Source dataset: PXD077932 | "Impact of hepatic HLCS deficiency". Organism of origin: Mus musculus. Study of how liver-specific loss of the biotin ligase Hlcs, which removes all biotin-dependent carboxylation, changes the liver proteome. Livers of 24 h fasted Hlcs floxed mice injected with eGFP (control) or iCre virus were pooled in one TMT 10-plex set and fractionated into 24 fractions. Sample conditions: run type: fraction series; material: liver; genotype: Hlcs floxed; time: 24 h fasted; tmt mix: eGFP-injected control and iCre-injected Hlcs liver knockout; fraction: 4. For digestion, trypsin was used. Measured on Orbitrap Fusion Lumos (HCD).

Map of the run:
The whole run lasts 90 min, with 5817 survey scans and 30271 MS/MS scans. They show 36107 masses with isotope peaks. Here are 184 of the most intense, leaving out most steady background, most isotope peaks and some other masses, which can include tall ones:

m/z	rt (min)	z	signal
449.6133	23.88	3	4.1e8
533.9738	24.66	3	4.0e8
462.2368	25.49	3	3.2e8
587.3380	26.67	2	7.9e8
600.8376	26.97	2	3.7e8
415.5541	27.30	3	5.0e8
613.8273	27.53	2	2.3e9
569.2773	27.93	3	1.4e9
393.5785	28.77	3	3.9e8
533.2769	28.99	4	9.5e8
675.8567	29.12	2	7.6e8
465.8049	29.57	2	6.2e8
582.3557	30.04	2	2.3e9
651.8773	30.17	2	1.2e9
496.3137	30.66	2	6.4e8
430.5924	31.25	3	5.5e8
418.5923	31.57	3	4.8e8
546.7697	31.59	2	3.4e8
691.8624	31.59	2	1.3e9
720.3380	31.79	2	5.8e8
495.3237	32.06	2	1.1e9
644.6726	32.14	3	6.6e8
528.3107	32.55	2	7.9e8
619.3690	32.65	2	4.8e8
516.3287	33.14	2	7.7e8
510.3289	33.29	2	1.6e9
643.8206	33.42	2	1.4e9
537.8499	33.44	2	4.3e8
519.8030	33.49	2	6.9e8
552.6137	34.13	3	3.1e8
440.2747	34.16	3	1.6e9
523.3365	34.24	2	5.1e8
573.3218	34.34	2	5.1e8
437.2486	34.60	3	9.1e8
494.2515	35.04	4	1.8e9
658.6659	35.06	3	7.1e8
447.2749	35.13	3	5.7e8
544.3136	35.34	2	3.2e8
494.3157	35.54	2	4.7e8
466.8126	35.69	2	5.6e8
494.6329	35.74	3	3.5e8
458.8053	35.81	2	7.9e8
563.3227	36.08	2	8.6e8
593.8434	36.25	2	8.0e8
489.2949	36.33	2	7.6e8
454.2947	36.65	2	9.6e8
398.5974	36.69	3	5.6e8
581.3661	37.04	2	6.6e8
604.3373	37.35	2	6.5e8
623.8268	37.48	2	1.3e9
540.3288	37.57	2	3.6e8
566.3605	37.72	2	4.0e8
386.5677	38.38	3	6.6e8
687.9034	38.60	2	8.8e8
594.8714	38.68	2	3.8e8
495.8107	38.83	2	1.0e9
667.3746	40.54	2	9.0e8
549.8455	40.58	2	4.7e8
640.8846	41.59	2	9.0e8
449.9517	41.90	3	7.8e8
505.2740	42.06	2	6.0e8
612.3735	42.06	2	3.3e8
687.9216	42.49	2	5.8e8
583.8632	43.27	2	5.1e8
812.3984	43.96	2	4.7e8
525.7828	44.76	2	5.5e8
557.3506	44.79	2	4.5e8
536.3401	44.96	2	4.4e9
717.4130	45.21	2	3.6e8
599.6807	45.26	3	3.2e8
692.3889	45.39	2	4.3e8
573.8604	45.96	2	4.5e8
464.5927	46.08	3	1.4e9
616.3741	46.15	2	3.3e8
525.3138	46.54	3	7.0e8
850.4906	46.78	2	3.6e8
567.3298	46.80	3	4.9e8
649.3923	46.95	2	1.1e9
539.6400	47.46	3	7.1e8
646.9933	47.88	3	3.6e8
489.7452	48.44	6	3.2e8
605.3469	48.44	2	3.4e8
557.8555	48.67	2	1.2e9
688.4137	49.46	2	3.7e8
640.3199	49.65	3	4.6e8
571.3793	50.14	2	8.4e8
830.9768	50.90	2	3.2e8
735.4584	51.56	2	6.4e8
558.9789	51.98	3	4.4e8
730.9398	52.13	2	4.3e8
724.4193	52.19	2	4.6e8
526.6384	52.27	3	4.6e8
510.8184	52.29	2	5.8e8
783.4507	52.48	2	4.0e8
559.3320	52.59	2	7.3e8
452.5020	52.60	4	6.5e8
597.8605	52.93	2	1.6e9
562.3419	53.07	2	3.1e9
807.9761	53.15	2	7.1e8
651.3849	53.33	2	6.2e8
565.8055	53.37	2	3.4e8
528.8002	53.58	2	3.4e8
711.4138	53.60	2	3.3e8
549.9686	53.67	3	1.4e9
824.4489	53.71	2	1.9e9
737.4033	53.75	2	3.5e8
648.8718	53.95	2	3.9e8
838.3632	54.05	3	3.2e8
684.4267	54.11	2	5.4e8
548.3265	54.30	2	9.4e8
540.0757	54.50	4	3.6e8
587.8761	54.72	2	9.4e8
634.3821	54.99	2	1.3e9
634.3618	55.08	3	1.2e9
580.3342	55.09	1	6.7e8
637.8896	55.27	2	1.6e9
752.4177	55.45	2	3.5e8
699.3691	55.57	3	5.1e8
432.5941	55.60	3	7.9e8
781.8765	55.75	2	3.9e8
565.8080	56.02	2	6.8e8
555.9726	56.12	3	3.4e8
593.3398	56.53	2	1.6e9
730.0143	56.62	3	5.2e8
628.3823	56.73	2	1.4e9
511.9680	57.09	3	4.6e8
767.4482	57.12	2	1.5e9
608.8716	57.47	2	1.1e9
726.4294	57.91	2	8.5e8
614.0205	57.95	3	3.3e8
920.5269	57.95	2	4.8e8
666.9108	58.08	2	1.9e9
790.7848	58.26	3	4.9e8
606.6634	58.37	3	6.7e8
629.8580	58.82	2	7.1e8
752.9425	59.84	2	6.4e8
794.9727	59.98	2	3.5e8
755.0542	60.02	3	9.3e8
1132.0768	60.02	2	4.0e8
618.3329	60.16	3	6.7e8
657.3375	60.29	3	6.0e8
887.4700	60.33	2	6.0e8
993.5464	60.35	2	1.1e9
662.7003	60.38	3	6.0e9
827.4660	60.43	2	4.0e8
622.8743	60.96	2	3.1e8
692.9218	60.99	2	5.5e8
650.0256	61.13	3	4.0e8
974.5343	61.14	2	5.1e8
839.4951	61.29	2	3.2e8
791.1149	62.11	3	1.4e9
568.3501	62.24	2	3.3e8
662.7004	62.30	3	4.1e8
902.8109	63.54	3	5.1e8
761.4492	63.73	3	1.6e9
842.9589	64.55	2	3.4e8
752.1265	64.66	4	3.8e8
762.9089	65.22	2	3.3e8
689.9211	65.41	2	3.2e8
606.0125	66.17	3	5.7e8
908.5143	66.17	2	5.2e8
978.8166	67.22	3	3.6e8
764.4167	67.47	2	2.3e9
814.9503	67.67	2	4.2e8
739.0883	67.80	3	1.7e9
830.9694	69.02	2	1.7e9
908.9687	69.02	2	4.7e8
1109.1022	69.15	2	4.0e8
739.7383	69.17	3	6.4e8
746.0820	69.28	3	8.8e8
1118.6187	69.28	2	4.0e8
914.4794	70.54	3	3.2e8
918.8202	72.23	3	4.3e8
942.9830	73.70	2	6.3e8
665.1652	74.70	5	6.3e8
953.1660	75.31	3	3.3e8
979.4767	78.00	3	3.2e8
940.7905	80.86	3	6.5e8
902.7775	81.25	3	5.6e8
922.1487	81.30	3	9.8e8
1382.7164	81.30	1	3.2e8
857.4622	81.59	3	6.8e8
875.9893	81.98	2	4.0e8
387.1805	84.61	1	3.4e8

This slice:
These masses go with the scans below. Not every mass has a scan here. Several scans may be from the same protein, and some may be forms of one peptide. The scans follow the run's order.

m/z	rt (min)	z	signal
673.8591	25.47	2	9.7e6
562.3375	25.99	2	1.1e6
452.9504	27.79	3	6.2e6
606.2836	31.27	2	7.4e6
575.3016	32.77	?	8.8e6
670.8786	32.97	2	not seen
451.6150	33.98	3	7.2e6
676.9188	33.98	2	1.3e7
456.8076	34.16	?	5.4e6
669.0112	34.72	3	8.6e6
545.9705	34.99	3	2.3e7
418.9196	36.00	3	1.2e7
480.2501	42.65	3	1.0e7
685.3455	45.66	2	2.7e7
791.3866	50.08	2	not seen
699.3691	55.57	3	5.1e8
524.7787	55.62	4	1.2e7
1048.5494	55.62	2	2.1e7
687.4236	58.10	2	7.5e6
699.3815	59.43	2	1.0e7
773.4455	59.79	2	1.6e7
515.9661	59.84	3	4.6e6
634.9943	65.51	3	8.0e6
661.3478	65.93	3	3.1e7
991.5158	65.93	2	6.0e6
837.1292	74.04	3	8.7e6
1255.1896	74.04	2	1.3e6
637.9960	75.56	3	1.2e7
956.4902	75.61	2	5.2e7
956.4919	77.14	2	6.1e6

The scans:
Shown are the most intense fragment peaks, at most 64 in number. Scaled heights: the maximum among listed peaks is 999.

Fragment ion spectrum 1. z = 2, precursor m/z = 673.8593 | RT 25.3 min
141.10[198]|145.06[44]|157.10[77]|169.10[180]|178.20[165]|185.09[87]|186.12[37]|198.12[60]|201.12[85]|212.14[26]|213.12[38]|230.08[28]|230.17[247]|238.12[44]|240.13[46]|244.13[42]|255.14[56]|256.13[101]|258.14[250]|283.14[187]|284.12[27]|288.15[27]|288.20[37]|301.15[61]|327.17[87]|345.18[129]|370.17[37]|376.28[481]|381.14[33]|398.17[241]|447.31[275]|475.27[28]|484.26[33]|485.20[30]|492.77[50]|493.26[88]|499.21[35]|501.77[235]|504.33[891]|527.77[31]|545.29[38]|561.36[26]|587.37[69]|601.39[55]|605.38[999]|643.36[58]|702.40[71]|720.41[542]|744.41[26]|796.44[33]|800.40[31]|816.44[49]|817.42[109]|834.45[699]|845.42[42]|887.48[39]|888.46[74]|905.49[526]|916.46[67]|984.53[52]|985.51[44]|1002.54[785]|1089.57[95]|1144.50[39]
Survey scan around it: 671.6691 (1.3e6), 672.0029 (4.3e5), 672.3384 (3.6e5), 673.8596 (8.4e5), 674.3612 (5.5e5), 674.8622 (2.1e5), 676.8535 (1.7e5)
Call: SGLSPANDTGAK(tmt) (confidence 99%)
Protein: Glycylpeptide N-tetradecanoyltransferase 1 (Nmt1, O70310)
Ion assignments:
y4: 605.38
y3: 504.33
y8: 1002.54
y6: 834.45
y5: 720.41
y7: 905.49
y1: 376.28
y2: 447.31
b3: 258.14
intact tag: 230.17
int. PAND: 398.17
y8(2+): 501.77
int. PA-CO: 141.10
int. PAN: 283.14
int. PA: 169.10
b4: 345.18
y6-NH3: 817.42
int. SPA: 256.13
y9: 1089.57
y8-NH3(2+): 493.26
int. SP: 185.09
b4-H2O: 327.17
int. LS: 201.12
int. SP-CO: 157.10
y7-NH3: 888.46
y5-H2O: 702.40
y4-H2O: 587.37
y8-H2O: 984.53
y8-H2O(2+): 492.77
y6-H2O: 816.44
b3-H2O: 240.13
b2: 145.06
int. SPA-H2O: 238.12
y8-NH3: 985.51
y7-H2O: 887.48
y9(2+): 545.29
int. SPAN: 370.17
int. PANDT: 499.21
int. ND: 230.08

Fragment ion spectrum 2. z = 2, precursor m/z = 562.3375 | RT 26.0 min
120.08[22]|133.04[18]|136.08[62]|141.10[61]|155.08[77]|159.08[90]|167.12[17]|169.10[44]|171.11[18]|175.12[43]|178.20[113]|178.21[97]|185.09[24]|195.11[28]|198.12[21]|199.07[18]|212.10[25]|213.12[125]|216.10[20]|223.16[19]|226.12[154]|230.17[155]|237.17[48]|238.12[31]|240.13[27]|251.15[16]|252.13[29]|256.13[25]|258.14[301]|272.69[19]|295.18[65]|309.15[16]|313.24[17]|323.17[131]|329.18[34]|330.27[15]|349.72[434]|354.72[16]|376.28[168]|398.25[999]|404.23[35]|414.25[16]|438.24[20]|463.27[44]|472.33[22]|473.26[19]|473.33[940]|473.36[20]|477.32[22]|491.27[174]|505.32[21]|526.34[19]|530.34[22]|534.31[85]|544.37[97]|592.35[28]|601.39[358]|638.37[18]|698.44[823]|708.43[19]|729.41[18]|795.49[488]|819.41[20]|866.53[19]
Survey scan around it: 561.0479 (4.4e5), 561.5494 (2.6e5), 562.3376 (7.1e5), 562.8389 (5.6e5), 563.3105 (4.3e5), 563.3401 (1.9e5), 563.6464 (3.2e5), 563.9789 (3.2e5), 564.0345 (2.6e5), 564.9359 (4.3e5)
Call: SAVAPPGAPK(tmt) (confidence 99%)
Protein: Eukaryotic peptide chain release factor GTP-binding subunit ERF3A (Gspt1, Q8R050)
Ion assignments:
y6(2+): 398.25
y2: 473.33
y5: 698.44
y6: 795.49
y5(2+): 349.72
y4: 601.39
b3: 258.14
y1: 376.28
intact tag: 230.17
int. PGA: 226.12
int. APPG: 323.17
y3: 544.37
b2: 159.08
int. PG: 155.08
int. AP-CO: 141.10
int. AP: 169.10
b4: 329.18
int. PPG: 252.13
int. PP: 195.11
b3-H2O: 240.13
y7: 866.53
int. AV: 171.11
int. PP-CO: 167.12

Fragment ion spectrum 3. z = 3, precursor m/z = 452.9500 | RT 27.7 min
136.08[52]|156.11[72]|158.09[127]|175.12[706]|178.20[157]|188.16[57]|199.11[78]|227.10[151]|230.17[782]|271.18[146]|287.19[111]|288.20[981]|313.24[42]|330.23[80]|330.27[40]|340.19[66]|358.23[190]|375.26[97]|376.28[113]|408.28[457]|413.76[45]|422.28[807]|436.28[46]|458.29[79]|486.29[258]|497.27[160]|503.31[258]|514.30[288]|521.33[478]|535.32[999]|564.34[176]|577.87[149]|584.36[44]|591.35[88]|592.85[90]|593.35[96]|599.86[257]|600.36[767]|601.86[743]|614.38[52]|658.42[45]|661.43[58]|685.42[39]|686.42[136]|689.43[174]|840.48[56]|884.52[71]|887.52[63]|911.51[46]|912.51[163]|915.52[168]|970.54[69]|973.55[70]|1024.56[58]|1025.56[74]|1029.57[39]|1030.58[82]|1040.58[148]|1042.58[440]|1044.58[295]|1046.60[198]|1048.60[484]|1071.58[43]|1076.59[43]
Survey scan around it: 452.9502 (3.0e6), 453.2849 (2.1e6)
Call: (tmt)-GAQK(tmt)PELR (confidence 99%)
Protein: Isoform 2 of Protein RUFY3 (Rufy3, Q9D394-2) (or a close relative)
Ion assignments:
b6(2+): 535.32
y2: 288.20
b4(2+): 422.28
intact tag: 230.17
y1: 175.12
y4: 514.30
b3: 486.29
b2: 358.23
y4-NH3: 497.27
y2-NH3: 271.18
y1-NH3: 158.09
b1: 287.19
a2: 330.23
a3: 458.29
int. PEL: 340.19
y5(2+): 436.28
b4-NH3(2+): 413.76
int. K(tmt)PE: 584.36

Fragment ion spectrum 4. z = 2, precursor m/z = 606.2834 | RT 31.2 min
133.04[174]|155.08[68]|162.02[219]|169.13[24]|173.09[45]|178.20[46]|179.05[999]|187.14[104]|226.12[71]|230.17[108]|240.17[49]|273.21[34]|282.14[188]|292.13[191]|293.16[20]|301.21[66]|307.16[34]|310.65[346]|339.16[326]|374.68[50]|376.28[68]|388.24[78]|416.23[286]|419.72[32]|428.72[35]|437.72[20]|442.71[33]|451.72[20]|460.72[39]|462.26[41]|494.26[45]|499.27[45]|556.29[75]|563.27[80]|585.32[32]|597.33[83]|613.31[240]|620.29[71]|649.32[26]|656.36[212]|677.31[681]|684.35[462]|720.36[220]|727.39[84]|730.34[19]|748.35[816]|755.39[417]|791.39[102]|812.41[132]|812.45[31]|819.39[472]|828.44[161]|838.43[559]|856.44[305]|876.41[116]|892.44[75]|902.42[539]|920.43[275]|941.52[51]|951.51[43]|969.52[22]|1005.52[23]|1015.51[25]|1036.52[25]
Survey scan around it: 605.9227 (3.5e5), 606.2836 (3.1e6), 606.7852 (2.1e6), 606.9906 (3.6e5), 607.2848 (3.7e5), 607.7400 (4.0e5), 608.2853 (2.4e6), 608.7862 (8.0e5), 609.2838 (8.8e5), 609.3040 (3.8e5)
Call: (tmt)-ADM(ox)GGAATIC(cam) (confidence 99%)
Protein: Cytosol aminopeptidase (Lap3, Q9CPY7)
Ion assignments:
y1: 179.05
b6: 748.35
b5: 677.31
b8-H2O: 902.42
b7: 819.39
b6-CH4SO: 684.35
b7-CH4SO: 755.39
b8-CH4SO: 856.44
b2: 416.23
b8: 920.43
b5-CH4SO: 613.31
a6: 720.36
y2: 292.13
Imm-C(cam): 133.04
intact tag: 230.17
a7: 791.39
b3: 563.27
a2: 388.24
b4-CH4SO: 556.29
a8: 892.44
b4: 620.29
int. AT-H2O: 155.08
b1: 301.21
int. AT: 173.09
b3-CH4SO: 499.27
a1: 273.21
a5: 649.32
b9-H2O: 1015.51
b9-CH4SO: 969.52
b6-H2O: 730.34

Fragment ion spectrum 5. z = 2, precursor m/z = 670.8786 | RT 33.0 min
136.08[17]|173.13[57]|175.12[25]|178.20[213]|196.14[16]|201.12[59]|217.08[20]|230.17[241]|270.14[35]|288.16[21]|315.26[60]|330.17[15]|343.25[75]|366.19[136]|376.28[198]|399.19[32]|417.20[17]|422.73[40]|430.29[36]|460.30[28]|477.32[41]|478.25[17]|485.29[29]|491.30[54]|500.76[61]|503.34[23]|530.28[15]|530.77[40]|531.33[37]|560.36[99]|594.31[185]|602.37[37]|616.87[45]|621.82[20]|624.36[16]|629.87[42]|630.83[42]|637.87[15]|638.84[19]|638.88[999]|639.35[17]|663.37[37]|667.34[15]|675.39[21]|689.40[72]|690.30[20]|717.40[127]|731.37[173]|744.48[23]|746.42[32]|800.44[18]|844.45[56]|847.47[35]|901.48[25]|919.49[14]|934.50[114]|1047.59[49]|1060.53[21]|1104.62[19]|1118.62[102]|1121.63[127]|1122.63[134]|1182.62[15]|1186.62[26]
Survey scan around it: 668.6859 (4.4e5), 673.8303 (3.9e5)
Call: (tmt)-LSTADM(ox)TK(tmt) (confidence 99%)
Protein: Cytosol aminopeptidase (Lap3, Q9CPY7)
Ion assignments:
precursor-CH4SO(2+): 638.88
intact tag: 230.17
y1: 376.28
b5: 717.40
y7-CH4SO: 934.50
y3-CH4SO: 560.36
b1: 343.25
a5: 689.40
a1: 315.26
y2: 477.32
b3: 531.33
b4: 602.37
b2: 430.29
y6-CH4SO: 847.47
y5-CH4SO: 746.42
y2-NH3: 460.30
b7-CH4SO: 901.48
a3: 503.34
y4-CH4SO: 675.39
b6-CH4SO: 800.44
y3: 624.36

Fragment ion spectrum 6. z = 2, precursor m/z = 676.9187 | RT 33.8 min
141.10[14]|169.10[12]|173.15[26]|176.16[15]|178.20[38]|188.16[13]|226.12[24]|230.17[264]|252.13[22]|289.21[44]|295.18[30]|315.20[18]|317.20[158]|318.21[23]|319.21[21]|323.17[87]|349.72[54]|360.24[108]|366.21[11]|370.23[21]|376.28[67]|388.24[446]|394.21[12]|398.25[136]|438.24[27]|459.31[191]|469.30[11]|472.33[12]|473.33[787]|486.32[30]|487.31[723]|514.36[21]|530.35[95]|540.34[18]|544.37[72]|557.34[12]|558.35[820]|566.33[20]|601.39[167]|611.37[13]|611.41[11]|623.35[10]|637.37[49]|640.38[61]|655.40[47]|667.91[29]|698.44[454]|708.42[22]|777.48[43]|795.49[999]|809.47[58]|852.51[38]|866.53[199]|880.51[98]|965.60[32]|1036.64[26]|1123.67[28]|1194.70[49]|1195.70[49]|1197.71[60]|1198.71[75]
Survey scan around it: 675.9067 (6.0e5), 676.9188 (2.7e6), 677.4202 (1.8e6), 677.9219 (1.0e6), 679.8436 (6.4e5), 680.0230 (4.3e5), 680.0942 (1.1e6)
Compared with scan 2, the neutral mass is about 229.16 Da heavier. The peaks in common include that scan's y2, y3, y4, y5, y5(2+), y6, y6(2+) and y7. Shifted by that mass: scan 2's b2 to 388.24, b3 to 487.31, b4 to 558.35.
Call: (tmt)-SAVAPPGAPK(tmt) (confidence 99%)
Protein: Eukaryotic peptide chain release factor GTP-binding subunit ERF3A (Gspt1, Q8R050)
Ion assignments:
y6: 795.49
b4: 558.35
y2: 473.33
b3: 487.31
y5: 698.44
b2: 388.24
intact tag: 230.17
y7: 866.53
a3: 459.31
y4: 601.39
b1: 317.20
y6(2+): 398.25
a2: 360.24
b8: 880.51
a4: 530.35
int. APPG: 323.17
y3: 544.37
y1: 376.28
b7: 809.47
y5(2+): 349.72
b5: 655.40
a1: 289.21
a8: 852.51
y8: 965.60
precursor-H2O(2+): 667.91
y9: 1036.64
int. PGA: 226.12
int. PPG: 252.13
b2-H2O: 370.23
b4-H2O: 540.34
int. AP-CO: 141.10
int. AP: 169.10
b3-H2O: 469.30

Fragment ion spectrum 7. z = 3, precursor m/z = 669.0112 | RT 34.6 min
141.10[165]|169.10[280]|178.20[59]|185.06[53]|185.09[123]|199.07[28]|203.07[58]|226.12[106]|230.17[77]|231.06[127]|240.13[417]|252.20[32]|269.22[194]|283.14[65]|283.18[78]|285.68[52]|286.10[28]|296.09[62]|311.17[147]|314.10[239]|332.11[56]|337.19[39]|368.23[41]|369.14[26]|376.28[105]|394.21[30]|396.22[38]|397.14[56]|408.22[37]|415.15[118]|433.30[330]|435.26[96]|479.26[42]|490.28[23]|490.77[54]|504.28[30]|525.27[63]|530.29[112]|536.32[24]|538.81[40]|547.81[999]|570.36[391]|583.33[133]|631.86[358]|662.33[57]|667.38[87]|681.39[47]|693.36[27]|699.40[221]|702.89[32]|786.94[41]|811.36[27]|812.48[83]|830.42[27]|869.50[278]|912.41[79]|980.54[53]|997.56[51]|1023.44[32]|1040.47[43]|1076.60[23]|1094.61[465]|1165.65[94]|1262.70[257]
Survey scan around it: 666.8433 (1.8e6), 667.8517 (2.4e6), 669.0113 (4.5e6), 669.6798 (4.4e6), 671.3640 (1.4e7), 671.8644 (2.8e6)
Call: DDTTPAAAPAPQGLEHGK(tmt) (confidence 99%)
Protein: FAD-linked sulfhydryl oxidase ALR (Gfer, P56213)
Ion assignments:
y8(2+): 547.81
y8: 1094.61
int. PAA: 240.13
y3: 570.36
y10(2+): 631.86
y2: 433.30
int. PA: 169.10
y6: 869.50
y10: 1262.70
b3-H2O: 314.10
y4: 699.40
int. PA-CO: 141.10
int. PAAA: 311.17
y9(2+): 583.33
b2: 231.06
b4-H2O: 415.15
int. PQ: 226.12
y1: 376.28
y6(2+): 435.26
y9: 1165.65
y11(2+): 667.38
y5: 812.48
intact tag: 230.17
int. PQG: 283.14
int. PQGLE: 525.27
a2: 203.07
int. PQGLEH: 662.33
b3: 332.11
y7-NH3(2+): 490.77
y7-NH3: 980.54
y3(2+): 285.68
y7: 997.56
y4-H2O: 681.39
int. PAAAPA: 479.26
y14(2+): 786.94
y8-H2O(2+): 538.81
int. APAP: 337.19
int. PQGL: 396.22
int. PAAAP: 408.22
y12(2+): 702.89
int. PAPQ: 394.21
y8-H2O: 1076.60
y7-H2O(2+): 490.28

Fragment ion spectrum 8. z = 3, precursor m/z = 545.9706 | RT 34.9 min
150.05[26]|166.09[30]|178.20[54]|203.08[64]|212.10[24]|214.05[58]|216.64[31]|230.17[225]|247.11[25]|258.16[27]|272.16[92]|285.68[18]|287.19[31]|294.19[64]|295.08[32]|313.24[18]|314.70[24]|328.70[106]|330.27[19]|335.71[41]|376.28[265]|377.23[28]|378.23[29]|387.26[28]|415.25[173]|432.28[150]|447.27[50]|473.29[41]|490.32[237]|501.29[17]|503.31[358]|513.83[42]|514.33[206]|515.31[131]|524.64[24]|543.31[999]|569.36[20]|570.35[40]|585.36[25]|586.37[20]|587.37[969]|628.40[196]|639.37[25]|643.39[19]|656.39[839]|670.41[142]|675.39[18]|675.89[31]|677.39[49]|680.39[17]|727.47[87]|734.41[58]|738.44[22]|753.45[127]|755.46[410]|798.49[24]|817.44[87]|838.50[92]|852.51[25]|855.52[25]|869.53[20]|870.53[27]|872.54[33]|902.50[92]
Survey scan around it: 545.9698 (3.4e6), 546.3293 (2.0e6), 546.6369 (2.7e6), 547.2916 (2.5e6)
Call: (tmt)-GQQLVM(ox)M(ox)PNK(tmt) (confidence 99%)
Protein: Eukaryotic peptide chain release factor GTP-binding subunit ERF3A (Gspt1, Q8R050) (or a close relative)
Ion assignments:
b3: 543.31
y3: 587.37
b4: 656.39
b5: 755.46
y1: 376.28
y2: 490.32
intact tag: 230.17
a4: 628.40
b2: 415.25
y4-CH4SO: 670.41
a3: 515.31
b6: 902.50
b6-CH4SO: 838.50
a5: 727.47
y5-CH4SO: 817.44
y3(2+): 294.19
y4: 734.41
y2-NH3: 473.29
y3-NH3: 570.35
int. M(ox)M(ox): 295.08
b1: 287.19
a2: 387.26
int. VM(ox): 247.11
b4-NH3: 639.37
int. PN: 212.10
precursor-CH4SO(3+): 524.64
b5-NH3: 738.44
y3-H2O: 569.36
y3-NH3(2+): 285.68

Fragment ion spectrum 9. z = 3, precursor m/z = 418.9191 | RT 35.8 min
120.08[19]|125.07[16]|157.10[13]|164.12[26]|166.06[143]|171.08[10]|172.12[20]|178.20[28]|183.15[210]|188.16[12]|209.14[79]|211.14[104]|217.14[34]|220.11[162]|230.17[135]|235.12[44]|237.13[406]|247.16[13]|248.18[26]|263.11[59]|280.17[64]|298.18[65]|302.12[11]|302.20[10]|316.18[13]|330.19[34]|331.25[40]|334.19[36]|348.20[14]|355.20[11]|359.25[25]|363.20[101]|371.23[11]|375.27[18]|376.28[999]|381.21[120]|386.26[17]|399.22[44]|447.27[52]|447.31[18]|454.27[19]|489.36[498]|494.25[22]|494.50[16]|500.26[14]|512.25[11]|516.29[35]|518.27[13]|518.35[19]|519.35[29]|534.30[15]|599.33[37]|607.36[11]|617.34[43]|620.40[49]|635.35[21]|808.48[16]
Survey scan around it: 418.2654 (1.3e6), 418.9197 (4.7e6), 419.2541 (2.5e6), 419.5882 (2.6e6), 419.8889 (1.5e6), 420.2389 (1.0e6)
Call: VHPISTMIK(tmt) (confidence 99%)
Protein: L-lactate dehydrogenase A chain (Ldha, P06151)
Ion assignments:
y1: 376.28
y2: 489.36
b2: 237.13
int. PI-CO: 183.15
intact tag: 230.17
int. PI: 211.14
a2: 209.14
int. PIS: 298.18
int. PIS-H2O: 280.17
b4: 447.27
y3: 620.40
int. HP: 235.12
int. PIST: 399.22
b6-H2O: 617.34
b3: 334.19
b5-H2O: 516.29
y1-NH3: 359.25
b6: 635.35
y5: 808.48
b5: 534.30
int. HPI: 348.20
b3-H2O: 316.18
a6: 607.36

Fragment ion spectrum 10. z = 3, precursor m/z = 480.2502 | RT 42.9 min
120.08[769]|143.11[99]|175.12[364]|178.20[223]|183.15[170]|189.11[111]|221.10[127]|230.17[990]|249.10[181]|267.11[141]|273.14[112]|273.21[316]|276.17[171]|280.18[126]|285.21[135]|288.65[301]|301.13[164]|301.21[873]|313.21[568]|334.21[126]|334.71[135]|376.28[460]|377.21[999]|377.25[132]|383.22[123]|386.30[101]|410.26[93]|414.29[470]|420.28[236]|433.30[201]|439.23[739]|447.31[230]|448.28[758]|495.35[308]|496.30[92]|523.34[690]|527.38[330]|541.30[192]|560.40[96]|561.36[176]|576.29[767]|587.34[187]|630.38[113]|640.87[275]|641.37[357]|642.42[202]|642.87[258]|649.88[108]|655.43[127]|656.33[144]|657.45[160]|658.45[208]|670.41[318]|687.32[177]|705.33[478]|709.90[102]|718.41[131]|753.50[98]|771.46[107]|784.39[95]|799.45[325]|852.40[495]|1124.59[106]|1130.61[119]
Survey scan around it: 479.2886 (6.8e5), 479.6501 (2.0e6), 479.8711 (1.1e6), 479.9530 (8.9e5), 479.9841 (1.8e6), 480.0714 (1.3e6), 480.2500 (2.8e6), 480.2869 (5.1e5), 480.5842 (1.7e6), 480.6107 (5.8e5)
Call: (tmt)-M(ox)PLFEHYTR (confidence 99%)
Protein: Cytosol aminopeptidase (Lap3, Q9CPY7)
Ion assignments:
b1: 377.21
intact tag: 230.17
Imm-F: 120.08
y4: 576.29
y3: 439.23
b3-CH4SO: 523.34
y6: 852.40
y5: 705.33
y1: 175.12
b5-CH4SO: 799.45
b4-CH4SO: 670.41
y4(2+): 288.65
b3: 587.34
y5-H2O: 687.32
y2: 276.17
b2-CH4SO: 410.26

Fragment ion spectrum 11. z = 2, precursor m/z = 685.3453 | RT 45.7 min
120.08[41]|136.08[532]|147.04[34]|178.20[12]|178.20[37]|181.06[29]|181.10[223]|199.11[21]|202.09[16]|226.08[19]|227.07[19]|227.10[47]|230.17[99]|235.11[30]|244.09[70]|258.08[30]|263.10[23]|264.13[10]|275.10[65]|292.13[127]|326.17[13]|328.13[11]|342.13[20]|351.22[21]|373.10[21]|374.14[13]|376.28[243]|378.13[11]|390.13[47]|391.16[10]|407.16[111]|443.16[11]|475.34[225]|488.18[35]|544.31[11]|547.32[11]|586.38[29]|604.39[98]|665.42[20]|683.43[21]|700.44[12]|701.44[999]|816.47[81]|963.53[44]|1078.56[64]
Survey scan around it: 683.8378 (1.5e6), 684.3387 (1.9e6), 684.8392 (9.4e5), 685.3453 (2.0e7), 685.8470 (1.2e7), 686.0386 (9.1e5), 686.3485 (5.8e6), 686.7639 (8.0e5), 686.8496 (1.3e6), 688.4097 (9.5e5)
Call: YQDFDPEVK(tmt) (confidence 99%)
Protein: Prothrombin (F2, P19221)
Ion assignments:
y4: 701.44
Imm-Y: 136.08
y1: 376.28
y2: 475.34
b2: 292.13
b3: 407.16
intact tag: 230.17
y3: 604.39
y5: 816.47
int. QD: 244.09
b2-NH3: 275.10
y7: 1078.56
b3-NH3: 390.13
int. PE: 227.10
y6: 963.53
Imm-F: 120.08
int. DF-CO: 235.11
y3-H2O: 586.38
int. DF: 263.10
int. PE-CO: 199.11
y4-H2O: 683.43
y4(2+): 351.22
int. DPE: 342.13
int. PEV: 326.17
int. DFD: 378.13
a2: 264.13
int. QDF: 391.16

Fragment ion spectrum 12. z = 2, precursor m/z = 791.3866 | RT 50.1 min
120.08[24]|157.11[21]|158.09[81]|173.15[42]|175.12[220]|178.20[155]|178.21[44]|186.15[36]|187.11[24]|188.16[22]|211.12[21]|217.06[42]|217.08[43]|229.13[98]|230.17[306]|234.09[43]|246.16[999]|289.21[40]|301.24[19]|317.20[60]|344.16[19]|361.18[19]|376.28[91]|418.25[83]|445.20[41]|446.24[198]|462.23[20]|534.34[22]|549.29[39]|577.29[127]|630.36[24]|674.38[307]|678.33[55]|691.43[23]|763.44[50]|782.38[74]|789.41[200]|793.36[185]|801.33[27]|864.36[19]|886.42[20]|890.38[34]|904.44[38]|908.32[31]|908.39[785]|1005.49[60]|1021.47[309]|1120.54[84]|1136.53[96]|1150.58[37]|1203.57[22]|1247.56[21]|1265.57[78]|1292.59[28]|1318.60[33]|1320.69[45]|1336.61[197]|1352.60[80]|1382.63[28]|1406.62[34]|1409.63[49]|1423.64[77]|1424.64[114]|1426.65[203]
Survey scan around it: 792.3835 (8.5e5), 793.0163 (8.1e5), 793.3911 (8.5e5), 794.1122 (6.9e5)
Call: (tmt)-SEMTDDLVTDAR (confidence 99%)
Protein: FAD-linked sulfhydryl oxidase ALR (Gfer, P56213)
Ion assignments:
y2: 246.16
b6: 908.39
b7: 1021.47
y6: 674.38
intact tag: 230.17
y1: 175.12
y7: 789.41
b2: 446.24
b10: 1336.61
b5: 793.36
b3: 577.29
y2-NH3: 229.13
y10: 1136.53
b8: 1120.54
a2: 418.25
y1-NH3: 158.09
y11: 1265.57
precursor-H2O(2+): 782.38
b1: 317.20
y9: 1005.49
b4: 678.33
int. TD: 217.08
y4-NH3: 445.20
a1: 289.21
a3: 549.29
y8: 904.44
b6-H2O: 890.38
b10-H2O: 1318.60
b9-H2O: 1203.57
y1-H2O: 157.11
y11-H2O: 1247.56
y8-H2O: 886.42
y4: 462.23
y3: 361.18
y3-NH3: 344.16

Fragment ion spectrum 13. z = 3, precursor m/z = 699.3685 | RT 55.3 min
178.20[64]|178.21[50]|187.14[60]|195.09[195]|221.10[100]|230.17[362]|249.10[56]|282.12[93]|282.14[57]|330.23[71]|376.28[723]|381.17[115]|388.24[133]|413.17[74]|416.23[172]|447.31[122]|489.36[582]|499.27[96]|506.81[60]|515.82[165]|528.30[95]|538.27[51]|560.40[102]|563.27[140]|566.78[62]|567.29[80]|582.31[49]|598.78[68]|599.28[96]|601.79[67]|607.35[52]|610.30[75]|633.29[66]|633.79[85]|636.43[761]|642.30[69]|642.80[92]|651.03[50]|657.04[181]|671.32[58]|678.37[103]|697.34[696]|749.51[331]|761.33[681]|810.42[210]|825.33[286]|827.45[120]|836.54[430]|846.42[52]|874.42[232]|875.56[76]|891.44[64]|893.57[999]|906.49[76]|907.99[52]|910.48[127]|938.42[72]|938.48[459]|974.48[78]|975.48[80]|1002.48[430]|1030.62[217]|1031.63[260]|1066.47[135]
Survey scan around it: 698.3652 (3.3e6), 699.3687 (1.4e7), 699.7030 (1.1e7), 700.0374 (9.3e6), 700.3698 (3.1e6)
Call: (tmt)-GEM(ox)M(ox)DLQHGSLFLK(tmt) (confidence 99%)
Protein: L-lactate dehydrogenase A chain (Ldha, P06151)
Ion assignments:
y6: 893.57
y3: 636.43
y1: 376.28
b5-CH4SO: 761.33
y2: 489.36
y5: 836.54
b7-CH4SO: 1002.48
intact tag: 230.17
y4: 749.51
b5: 825.33
y7+i: 1031.63
b6-CH4SO: 874.42
y7: 1030.62
int. HG: 195.09
b2: 416.23
y7(2+): 515.82
b3: 563.27
b7: 1066.47
a2: 388.24
b3-CH4SO: 499.27
int. HGS: 282.12
y6-H2O: 875.56
b6: 938.42
y7-H2O(2+): 506.81

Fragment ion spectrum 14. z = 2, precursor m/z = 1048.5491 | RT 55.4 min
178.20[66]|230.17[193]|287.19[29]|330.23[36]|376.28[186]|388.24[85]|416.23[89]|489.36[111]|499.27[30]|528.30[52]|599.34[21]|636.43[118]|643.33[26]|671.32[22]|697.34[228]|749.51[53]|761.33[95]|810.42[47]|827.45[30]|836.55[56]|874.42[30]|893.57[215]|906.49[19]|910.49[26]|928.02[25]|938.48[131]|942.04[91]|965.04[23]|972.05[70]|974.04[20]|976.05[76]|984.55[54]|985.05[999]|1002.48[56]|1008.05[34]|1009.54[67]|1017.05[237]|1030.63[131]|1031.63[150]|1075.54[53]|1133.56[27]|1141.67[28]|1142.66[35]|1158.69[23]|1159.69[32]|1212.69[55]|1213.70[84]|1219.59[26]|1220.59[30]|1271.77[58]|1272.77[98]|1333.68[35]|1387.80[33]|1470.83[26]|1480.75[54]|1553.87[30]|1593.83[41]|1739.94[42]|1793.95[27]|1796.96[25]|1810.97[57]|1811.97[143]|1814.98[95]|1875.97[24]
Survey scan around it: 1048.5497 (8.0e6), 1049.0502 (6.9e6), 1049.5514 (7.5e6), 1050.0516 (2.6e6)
Same neutral mass as scan 13, in a different charge state and at about the same time. The peaks in common include that scan's b2, y1, y2, y3, y4, y5, y6 and y7.
Call: (tmt)-GEM(ox)M(ox)DLQHGSLFLK(tmt) (confidence 99%)
Protein: L-lactate dehydrogenase A chain (Ldha, P06151)
Ion assignments:
y6: 893.57
intact tag: 230.17
y1: 376.28
y7+i: 1031.63
y7: 1030.63
y3: 636.43
y2: 489.36
b5-CH4SO: 761.33
b2: 416.23
a2: 388.24
y9: 1271.77
y5: 836.55
b7-CH4SO: 1002.48
y4: 749.51
y8-NH3+i: 1142.66
y8+i: 1159.69
b3-CH4SO: 499.27
b6-CH4SO: 874.42
b1: 287.19
y8-NH3: 1141.67
y8: 1158.69

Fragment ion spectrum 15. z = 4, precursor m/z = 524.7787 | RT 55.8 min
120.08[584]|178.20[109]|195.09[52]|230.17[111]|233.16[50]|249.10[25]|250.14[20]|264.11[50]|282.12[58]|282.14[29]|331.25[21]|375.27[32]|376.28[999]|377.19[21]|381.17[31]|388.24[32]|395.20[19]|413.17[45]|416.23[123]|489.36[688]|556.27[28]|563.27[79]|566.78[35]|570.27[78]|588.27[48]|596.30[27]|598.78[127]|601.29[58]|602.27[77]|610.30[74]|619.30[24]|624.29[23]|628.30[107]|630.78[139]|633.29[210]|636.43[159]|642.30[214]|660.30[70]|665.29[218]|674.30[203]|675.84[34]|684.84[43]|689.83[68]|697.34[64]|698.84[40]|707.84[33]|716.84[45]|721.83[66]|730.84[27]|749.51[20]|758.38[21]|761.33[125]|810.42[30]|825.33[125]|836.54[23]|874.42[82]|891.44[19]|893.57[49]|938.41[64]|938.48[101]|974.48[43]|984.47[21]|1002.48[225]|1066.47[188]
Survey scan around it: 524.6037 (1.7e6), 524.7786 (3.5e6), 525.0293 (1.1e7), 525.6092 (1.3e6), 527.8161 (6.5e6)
The same neutral mass as scan 13, at another charge and at about the same time. Recurring here: scan 13's b6, b7, y1, y2, y3, y4, y5 and y6.
Call: (tmt)-GEM(ox)M(ox)DLQHGSLFLK(tmt) (confidence 99%)
Protein: L-lactate dehydrogenase A chain (Ldha, P06151)
Ion assignments:
y1: 376.28
y2: 489.36
Imm-F: 120.08
b7-CH4SO: 1002.48
b10-H2O(2+): 665.29
b10(2+): 674.30
b7: 1066.47
y3: 636.43
b9(2+): 630.78
b5-CH4SO: 761.33
b5: 825.33
b2: 416.23
intact tag: 230.17
b6-CH4SO: 874.42
b3: 563.27
b8(2+): 602.27
b11-H2O(2+): 721.83
b6: 938.41
int. HGS: 282.12
int. HG: 195.09
int. HGS-H2O: 264.11
y6: 893.57
a2: 388.24
b11(2+): 730.84
y5: 836.54
y4: 749.51
int. HGSL: 395.20

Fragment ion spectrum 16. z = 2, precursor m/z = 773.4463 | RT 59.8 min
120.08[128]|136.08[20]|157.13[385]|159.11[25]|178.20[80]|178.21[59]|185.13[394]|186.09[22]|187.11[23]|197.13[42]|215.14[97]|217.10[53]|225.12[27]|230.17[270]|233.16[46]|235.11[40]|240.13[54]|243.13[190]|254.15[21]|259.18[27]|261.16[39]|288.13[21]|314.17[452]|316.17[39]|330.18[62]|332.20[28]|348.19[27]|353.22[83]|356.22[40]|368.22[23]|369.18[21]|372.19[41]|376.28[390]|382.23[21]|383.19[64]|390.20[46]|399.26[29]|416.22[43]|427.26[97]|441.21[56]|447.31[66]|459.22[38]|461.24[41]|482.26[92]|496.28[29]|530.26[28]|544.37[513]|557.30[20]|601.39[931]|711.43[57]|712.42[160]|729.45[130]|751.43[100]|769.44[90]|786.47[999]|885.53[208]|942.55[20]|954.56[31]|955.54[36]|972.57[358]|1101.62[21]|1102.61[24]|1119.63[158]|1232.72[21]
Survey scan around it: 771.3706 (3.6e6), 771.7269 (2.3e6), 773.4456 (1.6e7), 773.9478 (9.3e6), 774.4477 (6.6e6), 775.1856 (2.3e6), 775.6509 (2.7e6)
Call: AIELFSVGQGPAK(tmt) (confidence 99%)
Protein: Glycylpeptide N-tetradecanoyltransferase 1 (Nmt1, O70310)
Ion assignments:
y6: 786.47
y4: 601.39
y3: 544.37
b3: 314.17
b2: 185.13
y1: 376.28
a2: 157.13
y8: 972.57
intact tag: 230.17
y7: 885.53
int. IE: 243.13
y5-NH3: 712.42
y9: 1119.63
y5: 729.45
Imm-F: 120.08
b4: 427.26
int. IE-CO: 215.14
y6-NH3: 769.44
y2: 447.31
int. LFS-H2O: 330.18
int. FS-H2O: 217.10
int. LF-CO: 233.16
int. ELF: 390.20
int. ELF-H2O: 372.19
int. IEL: 356.22
int. FS: 235.11
int. LF: 261.16
y8-NH3: 955.54
y8-H2O: 954.56
a4: 399.26
int. IE-H2O: 225.12
int. LFS: 348.19
int. SV-CO: 159.11
y9-NH3: 1102.61
int. SV: 187.11
int. GQ: 186.09
y9-H2O: 1101.62
y10: 1232.72

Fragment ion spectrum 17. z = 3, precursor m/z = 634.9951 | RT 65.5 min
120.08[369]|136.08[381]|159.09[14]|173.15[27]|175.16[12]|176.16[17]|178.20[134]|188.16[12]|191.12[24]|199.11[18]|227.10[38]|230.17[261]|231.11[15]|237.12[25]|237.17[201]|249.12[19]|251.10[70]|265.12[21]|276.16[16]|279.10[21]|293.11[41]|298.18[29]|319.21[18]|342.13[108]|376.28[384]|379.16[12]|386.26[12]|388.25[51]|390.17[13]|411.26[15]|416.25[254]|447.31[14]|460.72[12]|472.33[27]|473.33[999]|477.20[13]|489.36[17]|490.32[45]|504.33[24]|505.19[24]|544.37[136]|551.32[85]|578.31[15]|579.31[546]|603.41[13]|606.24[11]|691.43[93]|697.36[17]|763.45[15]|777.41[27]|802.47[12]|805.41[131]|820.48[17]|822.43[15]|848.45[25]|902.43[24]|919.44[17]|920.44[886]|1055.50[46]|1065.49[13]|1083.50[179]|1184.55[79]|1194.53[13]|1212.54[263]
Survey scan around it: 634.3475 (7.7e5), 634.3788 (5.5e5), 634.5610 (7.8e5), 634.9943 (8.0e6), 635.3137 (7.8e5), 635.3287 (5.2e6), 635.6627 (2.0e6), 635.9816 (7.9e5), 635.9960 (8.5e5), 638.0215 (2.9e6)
Call: (tmt)-WYPEDYEFAPK(tmt) (confidence 99%)
Protein: Oligoribonuclease, mitochondrial (Rexo2, Q9D8S4)
Ion assignments:
y2: 473.33
b5: 920.44
b2: 579.31
y1: 376.28
Imm-Y: 136.08
Imm-F: 120.08
b7: 1212.54
intact tag: 230.17
b1: 416.25
y2(2+): 237.17
b6: 1083.50
y3: 544.37
b4: 805.41
int. PED: 342.13
y4: 691.43
a2: 551.32
a7: 1184.55
int. DY-CO: 251.10
a1: 388.25
a6: 1055.50
int. YE: 293.11
int. PE: 227.10
a4: 777.41
int. YPED: 505.19
b5-H2O: 902.43
int. YE-CO: 265.12
int. DY: 279.10
int. PE-CO: 199.11
y5: 820.48
Imm-W: 159.09
b6-H2O: 1065.49
b7-H2O: 1194.53
int. YPE: 390.17
y5-H2O: 802.47

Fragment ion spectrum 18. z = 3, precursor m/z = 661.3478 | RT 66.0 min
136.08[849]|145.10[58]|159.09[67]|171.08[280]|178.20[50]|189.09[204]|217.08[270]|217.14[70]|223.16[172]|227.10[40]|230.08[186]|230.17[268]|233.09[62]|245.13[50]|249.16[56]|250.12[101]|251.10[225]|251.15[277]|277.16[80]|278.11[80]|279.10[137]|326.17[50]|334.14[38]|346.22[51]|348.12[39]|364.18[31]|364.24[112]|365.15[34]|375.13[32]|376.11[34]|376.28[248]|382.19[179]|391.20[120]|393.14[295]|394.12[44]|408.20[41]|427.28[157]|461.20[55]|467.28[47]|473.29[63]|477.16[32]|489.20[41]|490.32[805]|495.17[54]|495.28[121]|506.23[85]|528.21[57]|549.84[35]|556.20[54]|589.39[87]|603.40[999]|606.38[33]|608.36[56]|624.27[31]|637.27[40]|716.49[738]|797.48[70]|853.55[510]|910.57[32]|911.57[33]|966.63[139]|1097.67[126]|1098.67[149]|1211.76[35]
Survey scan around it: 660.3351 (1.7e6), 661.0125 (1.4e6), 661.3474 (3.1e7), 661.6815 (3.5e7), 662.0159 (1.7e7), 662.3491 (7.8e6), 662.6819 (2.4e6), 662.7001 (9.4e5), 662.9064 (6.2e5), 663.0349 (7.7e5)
Call: TDYDNYIMIHLINK(tmt) (confidence 99%)
Protein: Major urinary protein 20 (Mup20, Q5FW60) (or a close relative)
Ion assignments:
y3: 603.40
Imm-Y: 136.08
y2: 490.32
y4: 716.49
y5: 853.55
int. YDN: 393.14
int. IH: 251.15
b2: 217.08
intact tag: 230.17
y1: 376.28
int. DY-CO: 251.10
a2: 189.09
int. DN: 230.08
int. MIH: 382.19
int. IH-CO: 223.16
y5(2+): 427.28
y7+i: 1098.67
y6: 966.63
int. DY: 279.10
y7: 1097.67
int. IMIH: 495.28
int. NYI: 391.20
int. IHL: 364.24
int. NY-CO: 250.12
int. DNYI: 506.23
int. NY: 278.11
int. YI: 277.16
int. IM-CO: 217.14
y2-NH3: 473.29
int. YI-CO: 249.16
int. YDNY: 556.20
b4: 495.17
int. IM: 245.13
int. DYD: 394.12
int. YIM: 408.20
b4-H2O: 477.16

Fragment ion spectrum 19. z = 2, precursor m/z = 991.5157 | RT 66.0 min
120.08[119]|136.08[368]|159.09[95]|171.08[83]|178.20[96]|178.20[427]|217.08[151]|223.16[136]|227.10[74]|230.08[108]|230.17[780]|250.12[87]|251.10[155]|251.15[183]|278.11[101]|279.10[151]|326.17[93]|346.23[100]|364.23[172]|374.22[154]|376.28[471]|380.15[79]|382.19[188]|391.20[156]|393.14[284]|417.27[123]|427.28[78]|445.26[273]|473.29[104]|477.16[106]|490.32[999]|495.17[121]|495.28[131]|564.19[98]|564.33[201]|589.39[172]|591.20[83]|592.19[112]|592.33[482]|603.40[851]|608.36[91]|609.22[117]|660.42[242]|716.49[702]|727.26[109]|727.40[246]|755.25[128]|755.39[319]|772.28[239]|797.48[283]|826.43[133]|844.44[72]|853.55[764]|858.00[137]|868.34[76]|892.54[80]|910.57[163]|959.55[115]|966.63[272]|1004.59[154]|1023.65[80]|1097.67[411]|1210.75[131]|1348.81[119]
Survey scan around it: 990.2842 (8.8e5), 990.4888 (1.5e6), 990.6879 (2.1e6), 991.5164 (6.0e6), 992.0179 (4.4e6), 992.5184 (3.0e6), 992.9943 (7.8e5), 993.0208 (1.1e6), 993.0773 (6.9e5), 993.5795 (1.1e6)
The same neutral mass as scan 18, at another charge and at about the same time. The peaks in common include scan 18's b4, y1, y2, y3, y4, y5, y6 and y7.
Call: TDYDNYIMIHLINK(tmt) (confidence 99%)
Protein: Major urinary protein 20 (Mup20, Q5FW60) (or a close relative)
Ion assignments:
y2: 490.32
y3: 603.40
intact tag: 230.17
y5: 853.55
y4: 716.49
y1: 376.28
y7: 1097.67
Imm-Y: 136.08
int. YDN: 393.14
y6: 966.63
b6: 772.28
int. MIH: 382.19
int. IH: 251.15
int. IHL: 364.23
int. NYI: 391.20
int. DY-CO: 251.10
b2: 217.08
int. DY: 279.10
int. IH-CO: 223.16
y8: 1210.75
int. IMIH: 495.28
b6-NH3: 755.25
b4: 495.17
b5: 609.22
b5-NH3: 592.19
int. DN: 230.08
b4-H2O: 477.16
y2-NH3: 473.29
int. NY: 278.11
int. NY-CO: 250.12
b5-H2O: 591.20
b3: 380.15
b7-NH3: 868.34

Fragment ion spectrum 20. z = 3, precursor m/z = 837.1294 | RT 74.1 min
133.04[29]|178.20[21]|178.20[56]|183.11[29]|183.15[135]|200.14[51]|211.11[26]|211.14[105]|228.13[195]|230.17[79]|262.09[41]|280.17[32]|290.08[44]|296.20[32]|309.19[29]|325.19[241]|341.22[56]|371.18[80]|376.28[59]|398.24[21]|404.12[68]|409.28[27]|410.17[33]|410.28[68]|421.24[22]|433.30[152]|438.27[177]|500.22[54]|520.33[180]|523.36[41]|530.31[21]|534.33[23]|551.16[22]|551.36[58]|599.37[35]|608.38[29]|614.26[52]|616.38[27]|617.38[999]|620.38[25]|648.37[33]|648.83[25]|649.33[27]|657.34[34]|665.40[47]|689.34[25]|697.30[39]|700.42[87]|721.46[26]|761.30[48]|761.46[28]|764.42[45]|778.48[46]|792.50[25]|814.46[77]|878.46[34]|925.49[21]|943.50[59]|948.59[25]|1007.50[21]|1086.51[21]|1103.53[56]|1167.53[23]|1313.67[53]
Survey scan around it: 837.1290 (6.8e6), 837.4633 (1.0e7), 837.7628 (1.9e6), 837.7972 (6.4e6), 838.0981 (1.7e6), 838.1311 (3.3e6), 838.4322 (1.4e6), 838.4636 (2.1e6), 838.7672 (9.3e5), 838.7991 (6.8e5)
Call: LNLPINIIGLAPLC(cam)ENM(ox)PSGK(tmt) (confidence 99%)
Protein: Cytosol aminopeptidase (Lap3, Q9CPY7)
Ion assignments:
y4: 617.38
int. NLP: 325.19
b2: 228.13
y3: 520.33
b4: 438.27
y2: 433.30
int. LP-CO: 183.15
int. LP: 211.14
y5-CH4SO: 700.42
int. PLC(cam): 371.18
intact tag: 230.17
y6-CH4SO: 814.46
int. C(cam)EN: 404.12
a4: 410.28
y1: 376.28
y7-CH4SO: 943.50
b5: 551.36
y8-CH4SO: 1103.53
b3: 341.22
int. PLC(cam)E: 500.22
y10-CH4SO: 1313.67
int. PLC(cam)EN: 614.26
a2: 200.14
int. PLC(cam)ENM(ox): 761.30
b6: 665.40
b7: 778.48
y5: 764.42
int. C(cam)E: 290.08
int. NM(ox): 262.09
a5: 523.36
y4-H2O: 599.37
y10-CH4SO(2+): 657.34
y6: 878.46
b6-NH3: 648.37
int. PINIIG: 608.38
y4(2+): 309.19
Imm-C(cam): 133.04
b7-NH3: 761.46
b2-NH3: 211.11
b9: 948.59
y10(2+): 689.34
b5-NH3: 534.33
y8: 1167.53
int. C(cam)ENM(ox): 551.16
b4-NH3: 421.24
int. NIIG: 398.24
y7: 1007.50

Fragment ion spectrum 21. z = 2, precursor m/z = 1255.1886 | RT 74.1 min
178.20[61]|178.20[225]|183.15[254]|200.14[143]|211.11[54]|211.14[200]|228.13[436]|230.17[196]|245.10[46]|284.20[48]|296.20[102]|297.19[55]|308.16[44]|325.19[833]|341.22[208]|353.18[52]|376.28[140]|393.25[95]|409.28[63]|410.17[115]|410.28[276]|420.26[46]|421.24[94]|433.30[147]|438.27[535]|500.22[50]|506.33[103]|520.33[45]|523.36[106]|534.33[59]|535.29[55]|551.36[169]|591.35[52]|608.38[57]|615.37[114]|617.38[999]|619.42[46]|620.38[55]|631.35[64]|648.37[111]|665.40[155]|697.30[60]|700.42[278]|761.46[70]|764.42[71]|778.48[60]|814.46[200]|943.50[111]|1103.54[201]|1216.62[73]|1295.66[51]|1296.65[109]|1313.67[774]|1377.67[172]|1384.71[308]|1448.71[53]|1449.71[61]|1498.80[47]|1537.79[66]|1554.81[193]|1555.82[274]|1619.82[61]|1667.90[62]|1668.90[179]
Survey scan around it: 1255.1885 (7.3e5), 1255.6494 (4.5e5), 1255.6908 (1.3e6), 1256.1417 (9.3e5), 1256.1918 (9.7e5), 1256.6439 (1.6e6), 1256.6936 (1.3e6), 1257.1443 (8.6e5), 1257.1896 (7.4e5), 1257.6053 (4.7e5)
Same neutral mass as scan 20, at another charge and at about the same time. Shared peaks include that scan's b5, b6, b7, y1, y2, y3, y4 and y5.
Call: LNLPINIIGLAPLC(cam)ENM(ox)PSGK(tmt) (confidence 98%)
Protein: Cytosol aminopeptidase (Lap3, Q9CPY7)
Ion assignments:
y4: 617.38
int. NLP: 325.19
y10-CH4SO: 1313.67
b4: 438.27
b2: 228.13
y11-CH4SO: 1384.71
y5-CH4SO: 700.42
a4: 410.28
y13-CH4SO+i: 1555.82
b3: 341.22
y8-CH4SO: 1103.54
y6-CH4SO: 814.46
intact tag: 230.17
y13-CH4SO: 1554.81
y10: 1377.67
b5: 551.36
b6: 665.40
y2: 433.30
a2: 200.14
y1: 376.28
y7-CH4SO: 943.50
b6-NH3: 648.37
a5: 523.36
b4-NH3: 421.24
y9-CH4SO: 1216.62
y5: 764.42
b7-NH3: 761.46
y14-CH4SO: 1667.90
y11+i: 1449.71
b7: 778.48
b5-NH3: 534.33
int. PINIIG: 608.38
b2-NH3: 211.11
y11: 1448.71
int. PLC(cam)E: 500.22
int. IIG: 284.20
b4-H2O: 420.26
y3: 520.33

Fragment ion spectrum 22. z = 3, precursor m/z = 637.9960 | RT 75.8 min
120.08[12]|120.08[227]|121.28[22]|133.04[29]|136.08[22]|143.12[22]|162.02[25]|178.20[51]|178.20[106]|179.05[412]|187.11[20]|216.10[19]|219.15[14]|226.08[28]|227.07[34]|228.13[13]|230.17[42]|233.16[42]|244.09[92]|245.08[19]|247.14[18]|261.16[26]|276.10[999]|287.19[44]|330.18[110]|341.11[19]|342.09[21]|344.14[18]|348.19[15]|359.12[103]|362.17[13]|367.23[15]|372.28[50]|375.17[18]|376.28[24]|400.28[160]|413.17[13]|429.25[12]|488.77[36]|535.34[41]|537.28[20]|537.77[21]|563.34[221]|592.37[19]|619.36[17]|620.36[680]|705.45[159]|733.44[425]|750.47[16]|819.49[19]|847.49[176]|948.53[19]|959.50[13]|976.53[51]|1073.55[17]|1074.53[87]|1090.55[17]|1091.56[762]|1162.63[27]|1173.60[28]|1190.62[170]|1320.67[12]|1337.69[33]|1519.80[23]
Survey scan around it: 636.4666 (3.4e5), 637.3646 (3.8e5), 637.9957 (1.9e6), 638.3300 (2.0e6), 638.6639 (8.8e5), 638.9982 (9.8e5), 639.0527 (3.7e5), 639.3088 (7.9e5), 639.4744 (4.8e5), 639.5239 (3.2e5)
Call: (tmt)-GLYGINEDVFLSVPC(cam) (confidence 99%)
Protein: L-lactate dehydrogenase A chain (Ldha, P06151)
Ion assignments:
y2: 276.10
b8: 1091.56
b4: 620.36
b5: 733.44
y1: 179.05
Imm-F: 120.08
b3: 563.34
b6: 847.49
b9: 1190.62
b2: 400.28
a5: 705.45
int. FLS-H2O: 330.18
int. NED: 359.12
int. NE: 244.09
b8-NH3: 1074.53
b7: 976.53
a2: 372.28
b1: 287.19
int. FL-CO: 233.16
intact tag: 230.17
a3: 535.34
int. ED-H2O: 227.07
b10: 1337.69
Imm-C(cam): 133.04
int. NE-H2O: 226.08
b9-NH3: 1173.60
a9: 1162.63
int. FL: 261.16
b12-H2O: 1519.80
Imm-Y: 136.08
int. SV: 187.11
a6: 819.49
int. ED: 245.08
int. NE-CO: 216.10
int. NED-H2O: 341.11
a7: 948.53
a4: 592.37
y3: 375.17
int. VF: 247.14
int. EDV: 344.14
b8-H2O: 1073.55
int. FLS: 348.19
int. VF-CO: 219.15
int. DVF: 362.17
b7-NH3: 959.50
int. IN: 228.13
b10-NH3: 1320.67

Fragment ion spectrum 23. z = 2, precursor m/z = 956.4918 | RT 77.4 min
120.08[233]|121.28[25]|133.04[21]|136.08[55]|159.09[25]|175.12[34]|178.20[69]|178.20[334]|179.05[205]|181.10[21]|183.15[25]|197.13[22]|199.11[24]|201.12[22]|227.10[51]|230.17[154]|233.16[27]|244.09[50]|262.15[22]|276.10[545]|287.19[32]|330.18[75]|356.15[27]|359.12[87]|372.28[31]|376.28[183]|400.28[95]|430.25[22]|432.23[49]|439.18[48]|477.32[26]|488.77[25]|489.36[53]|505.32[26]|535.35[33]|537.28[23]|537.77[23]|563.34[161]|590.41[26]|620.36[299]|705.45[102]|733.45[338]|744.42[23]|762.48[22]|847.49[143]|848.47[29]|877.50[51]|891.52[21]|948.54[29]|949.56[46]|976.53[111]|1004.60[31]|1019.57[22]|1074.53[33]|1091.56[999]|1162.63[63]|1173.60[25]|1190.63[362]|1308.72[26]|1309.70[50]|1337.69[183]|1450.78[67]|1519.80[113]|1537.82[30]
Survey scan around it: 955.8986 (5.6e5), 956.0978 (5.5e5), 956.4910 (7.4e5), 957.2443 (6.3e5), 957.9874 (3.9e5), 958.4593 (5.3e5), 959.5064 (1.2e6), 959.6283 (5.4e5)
The same neutral mass as scan 22, in a different charge state, but 2 min later. Recurring here: that scan's b5, b6, b7, b8, b9, b10, y1 and y2.
Call: (tmt)-GLYGINEDVFLSVPC(cam) (confidence 99%)
Protein: L-lactate dehydrogenase A chain (Ldha, P06151)
Ion assignments:
b8: 1091.56
y2: 276.10
b9: 1190.63
b5: 733.45
b4: 620.36
Imm-F: 120.08
y1: 179.05
b10: 1337.69
b3: 563.34
intact tag: 230.17
b6: 847.49
b12-H2O: 1519.80
b7: 976.53
a5: 705.45
b2: 400.28
int. NED: 359.12
b11: 1450.78
a9: 1162.63
Imm-Y: 136.08
a10: 1309.70
int. NE: 244.09
b8-NH3: 1074.53
a3: 535.35
b1: 287.19
a2: 372.28
b12: 1537.82
a7: 948.54
b9-NH3: 1173.60
int. VP: 197.13
int. LS: 201.12
Imm-C(cam): 133.04

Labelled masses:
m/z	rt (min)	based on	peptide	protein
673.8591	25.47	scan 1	SGLSPANDTGAK(tmt)	Nmt1
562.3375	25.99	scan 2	SAVAPPGAPK(tmt)	Gspt1
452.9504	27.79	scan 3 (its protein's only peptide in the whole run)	(tmt)-GAQK(tmt)PELR	Rufy3 (or a close relative) (rests on one peptide)
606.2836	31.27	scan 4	(tmt)-ADM(ox)GGAATIC(cam)	Lap3
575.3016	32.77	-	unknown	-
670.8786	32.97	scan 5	(tmt)-LSTADM(ox)TK(tmt)	Lap3
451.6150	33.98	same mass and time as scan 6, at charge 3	(tmt)-SAVAPPGAPK(tmt)	Gspt1
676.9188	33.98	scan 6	(tmt)-SAVAPPGAPK(tmt)	Gspt1
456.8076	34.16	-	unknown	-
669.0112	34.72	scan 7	DDTTPAAAPAPQGLEHGK(tmt)	Gfer
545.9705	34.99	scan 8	(tmt)-GQQLVM(ox)M(ox)PNK(tmt)	Gspt1 (or a close relative)
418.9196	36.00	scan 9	VHPISTMIK(tmt)	Ldha
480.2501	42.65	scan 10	(tmt)-M(ox)PLFEHYTR	Lap3
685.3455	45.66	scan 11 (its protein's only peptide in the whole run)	YQDFDPEVK(tmt)	F2 (rests on one peptide)
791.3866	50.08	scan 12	(tmt)-SEMTDDLVTDAR	Gfer
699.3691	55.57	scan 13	(tmt)-GEM(ox)M(ox)DLQHGSLFLK(tmt)	Ldha
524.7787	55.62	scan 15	(tmt)-GEM(ox)M(ox)DLQHGSLFLK(tmt)	Ldha
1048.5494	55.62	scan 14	(tmt)-GEM(ox)M(ox)DLQHGSLFLK(tmt)	Ldha
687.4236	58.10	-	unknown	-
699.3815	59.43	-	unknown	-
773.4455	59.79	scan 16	AIELFSVGQGPAK(tmt)	Nmt1
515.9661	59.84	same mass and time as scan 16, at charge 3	AIELFSVGQGPAK(tmt)	Nmt1
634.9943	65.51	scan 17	(tmt)-WYPEDYEFAPK(tmt)	Rexo2
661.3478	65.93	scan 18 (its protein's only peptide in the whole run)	TDYDNYIMIHLINK(tmt)	Mup20 (or a close relative) (rests on one peptide)
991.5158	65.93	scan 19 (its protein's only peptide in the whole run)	TDYDNYIMIHLINK(tmt)	Mup20 (or a close relative) (rests on one peptide)
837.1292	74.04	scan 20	LNLPINIIGLAPLC(cam)ENM(ox)PSGK(tmt)	Lap3
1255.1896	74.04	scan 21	LNLPINIIGLAPLC(cam)ENM(ox)PSGK(tmt)	Lap3
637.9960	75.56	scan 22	(tmt)-GLYGINEDVFLSVPC(cam)	Ldha
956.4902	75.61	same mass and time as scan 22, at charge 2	(tmt)-GLYGINEDVFLSVPC(cam)	Ldha
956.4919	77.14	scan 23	(tmt)-GLYGINEDVFLSVPC(cam)	Ldha

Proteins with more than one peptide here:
- Scans 1 and 16: 2 peptides of Glycylpeptide N-tetradecanoyltransferase 1 (Nmt1, O70310). These scans cover residues 44-55 and 95-107 of its 496 residues.
- Scans 2, 6 and 8: 2 peptides of Eukaryotic peptide chain release factor GTP-binding subunit ERF3A (Gspt1, Q8R050). These scans cover residues 199-208 and 466-475 of its 636 residues. 1 of the peptides could also come from a close relative.
- Scans 4, 5, 10, 20 and 21: 4 peptides of Cytosol aminopeptidase (Lap3, Q9CPY7). These scans cover residues 27-34, 304-313, 322-342 and 432-440 of its 519 residues.
- Scans 7 and 12: 2 peptides of FAD-linked sulfhydryl oxidase ALR (Gfer, P56213). These scans cover residues 25-36 and 44-61 of its 198 residues.
- Scans 9, 13, 14, 15, 22 and 23: 3 peptides of L-lactate dehydrogenase A chain (Ldha, P06151). These scans cover residues 60-73 and 270-293 of its 332 residues.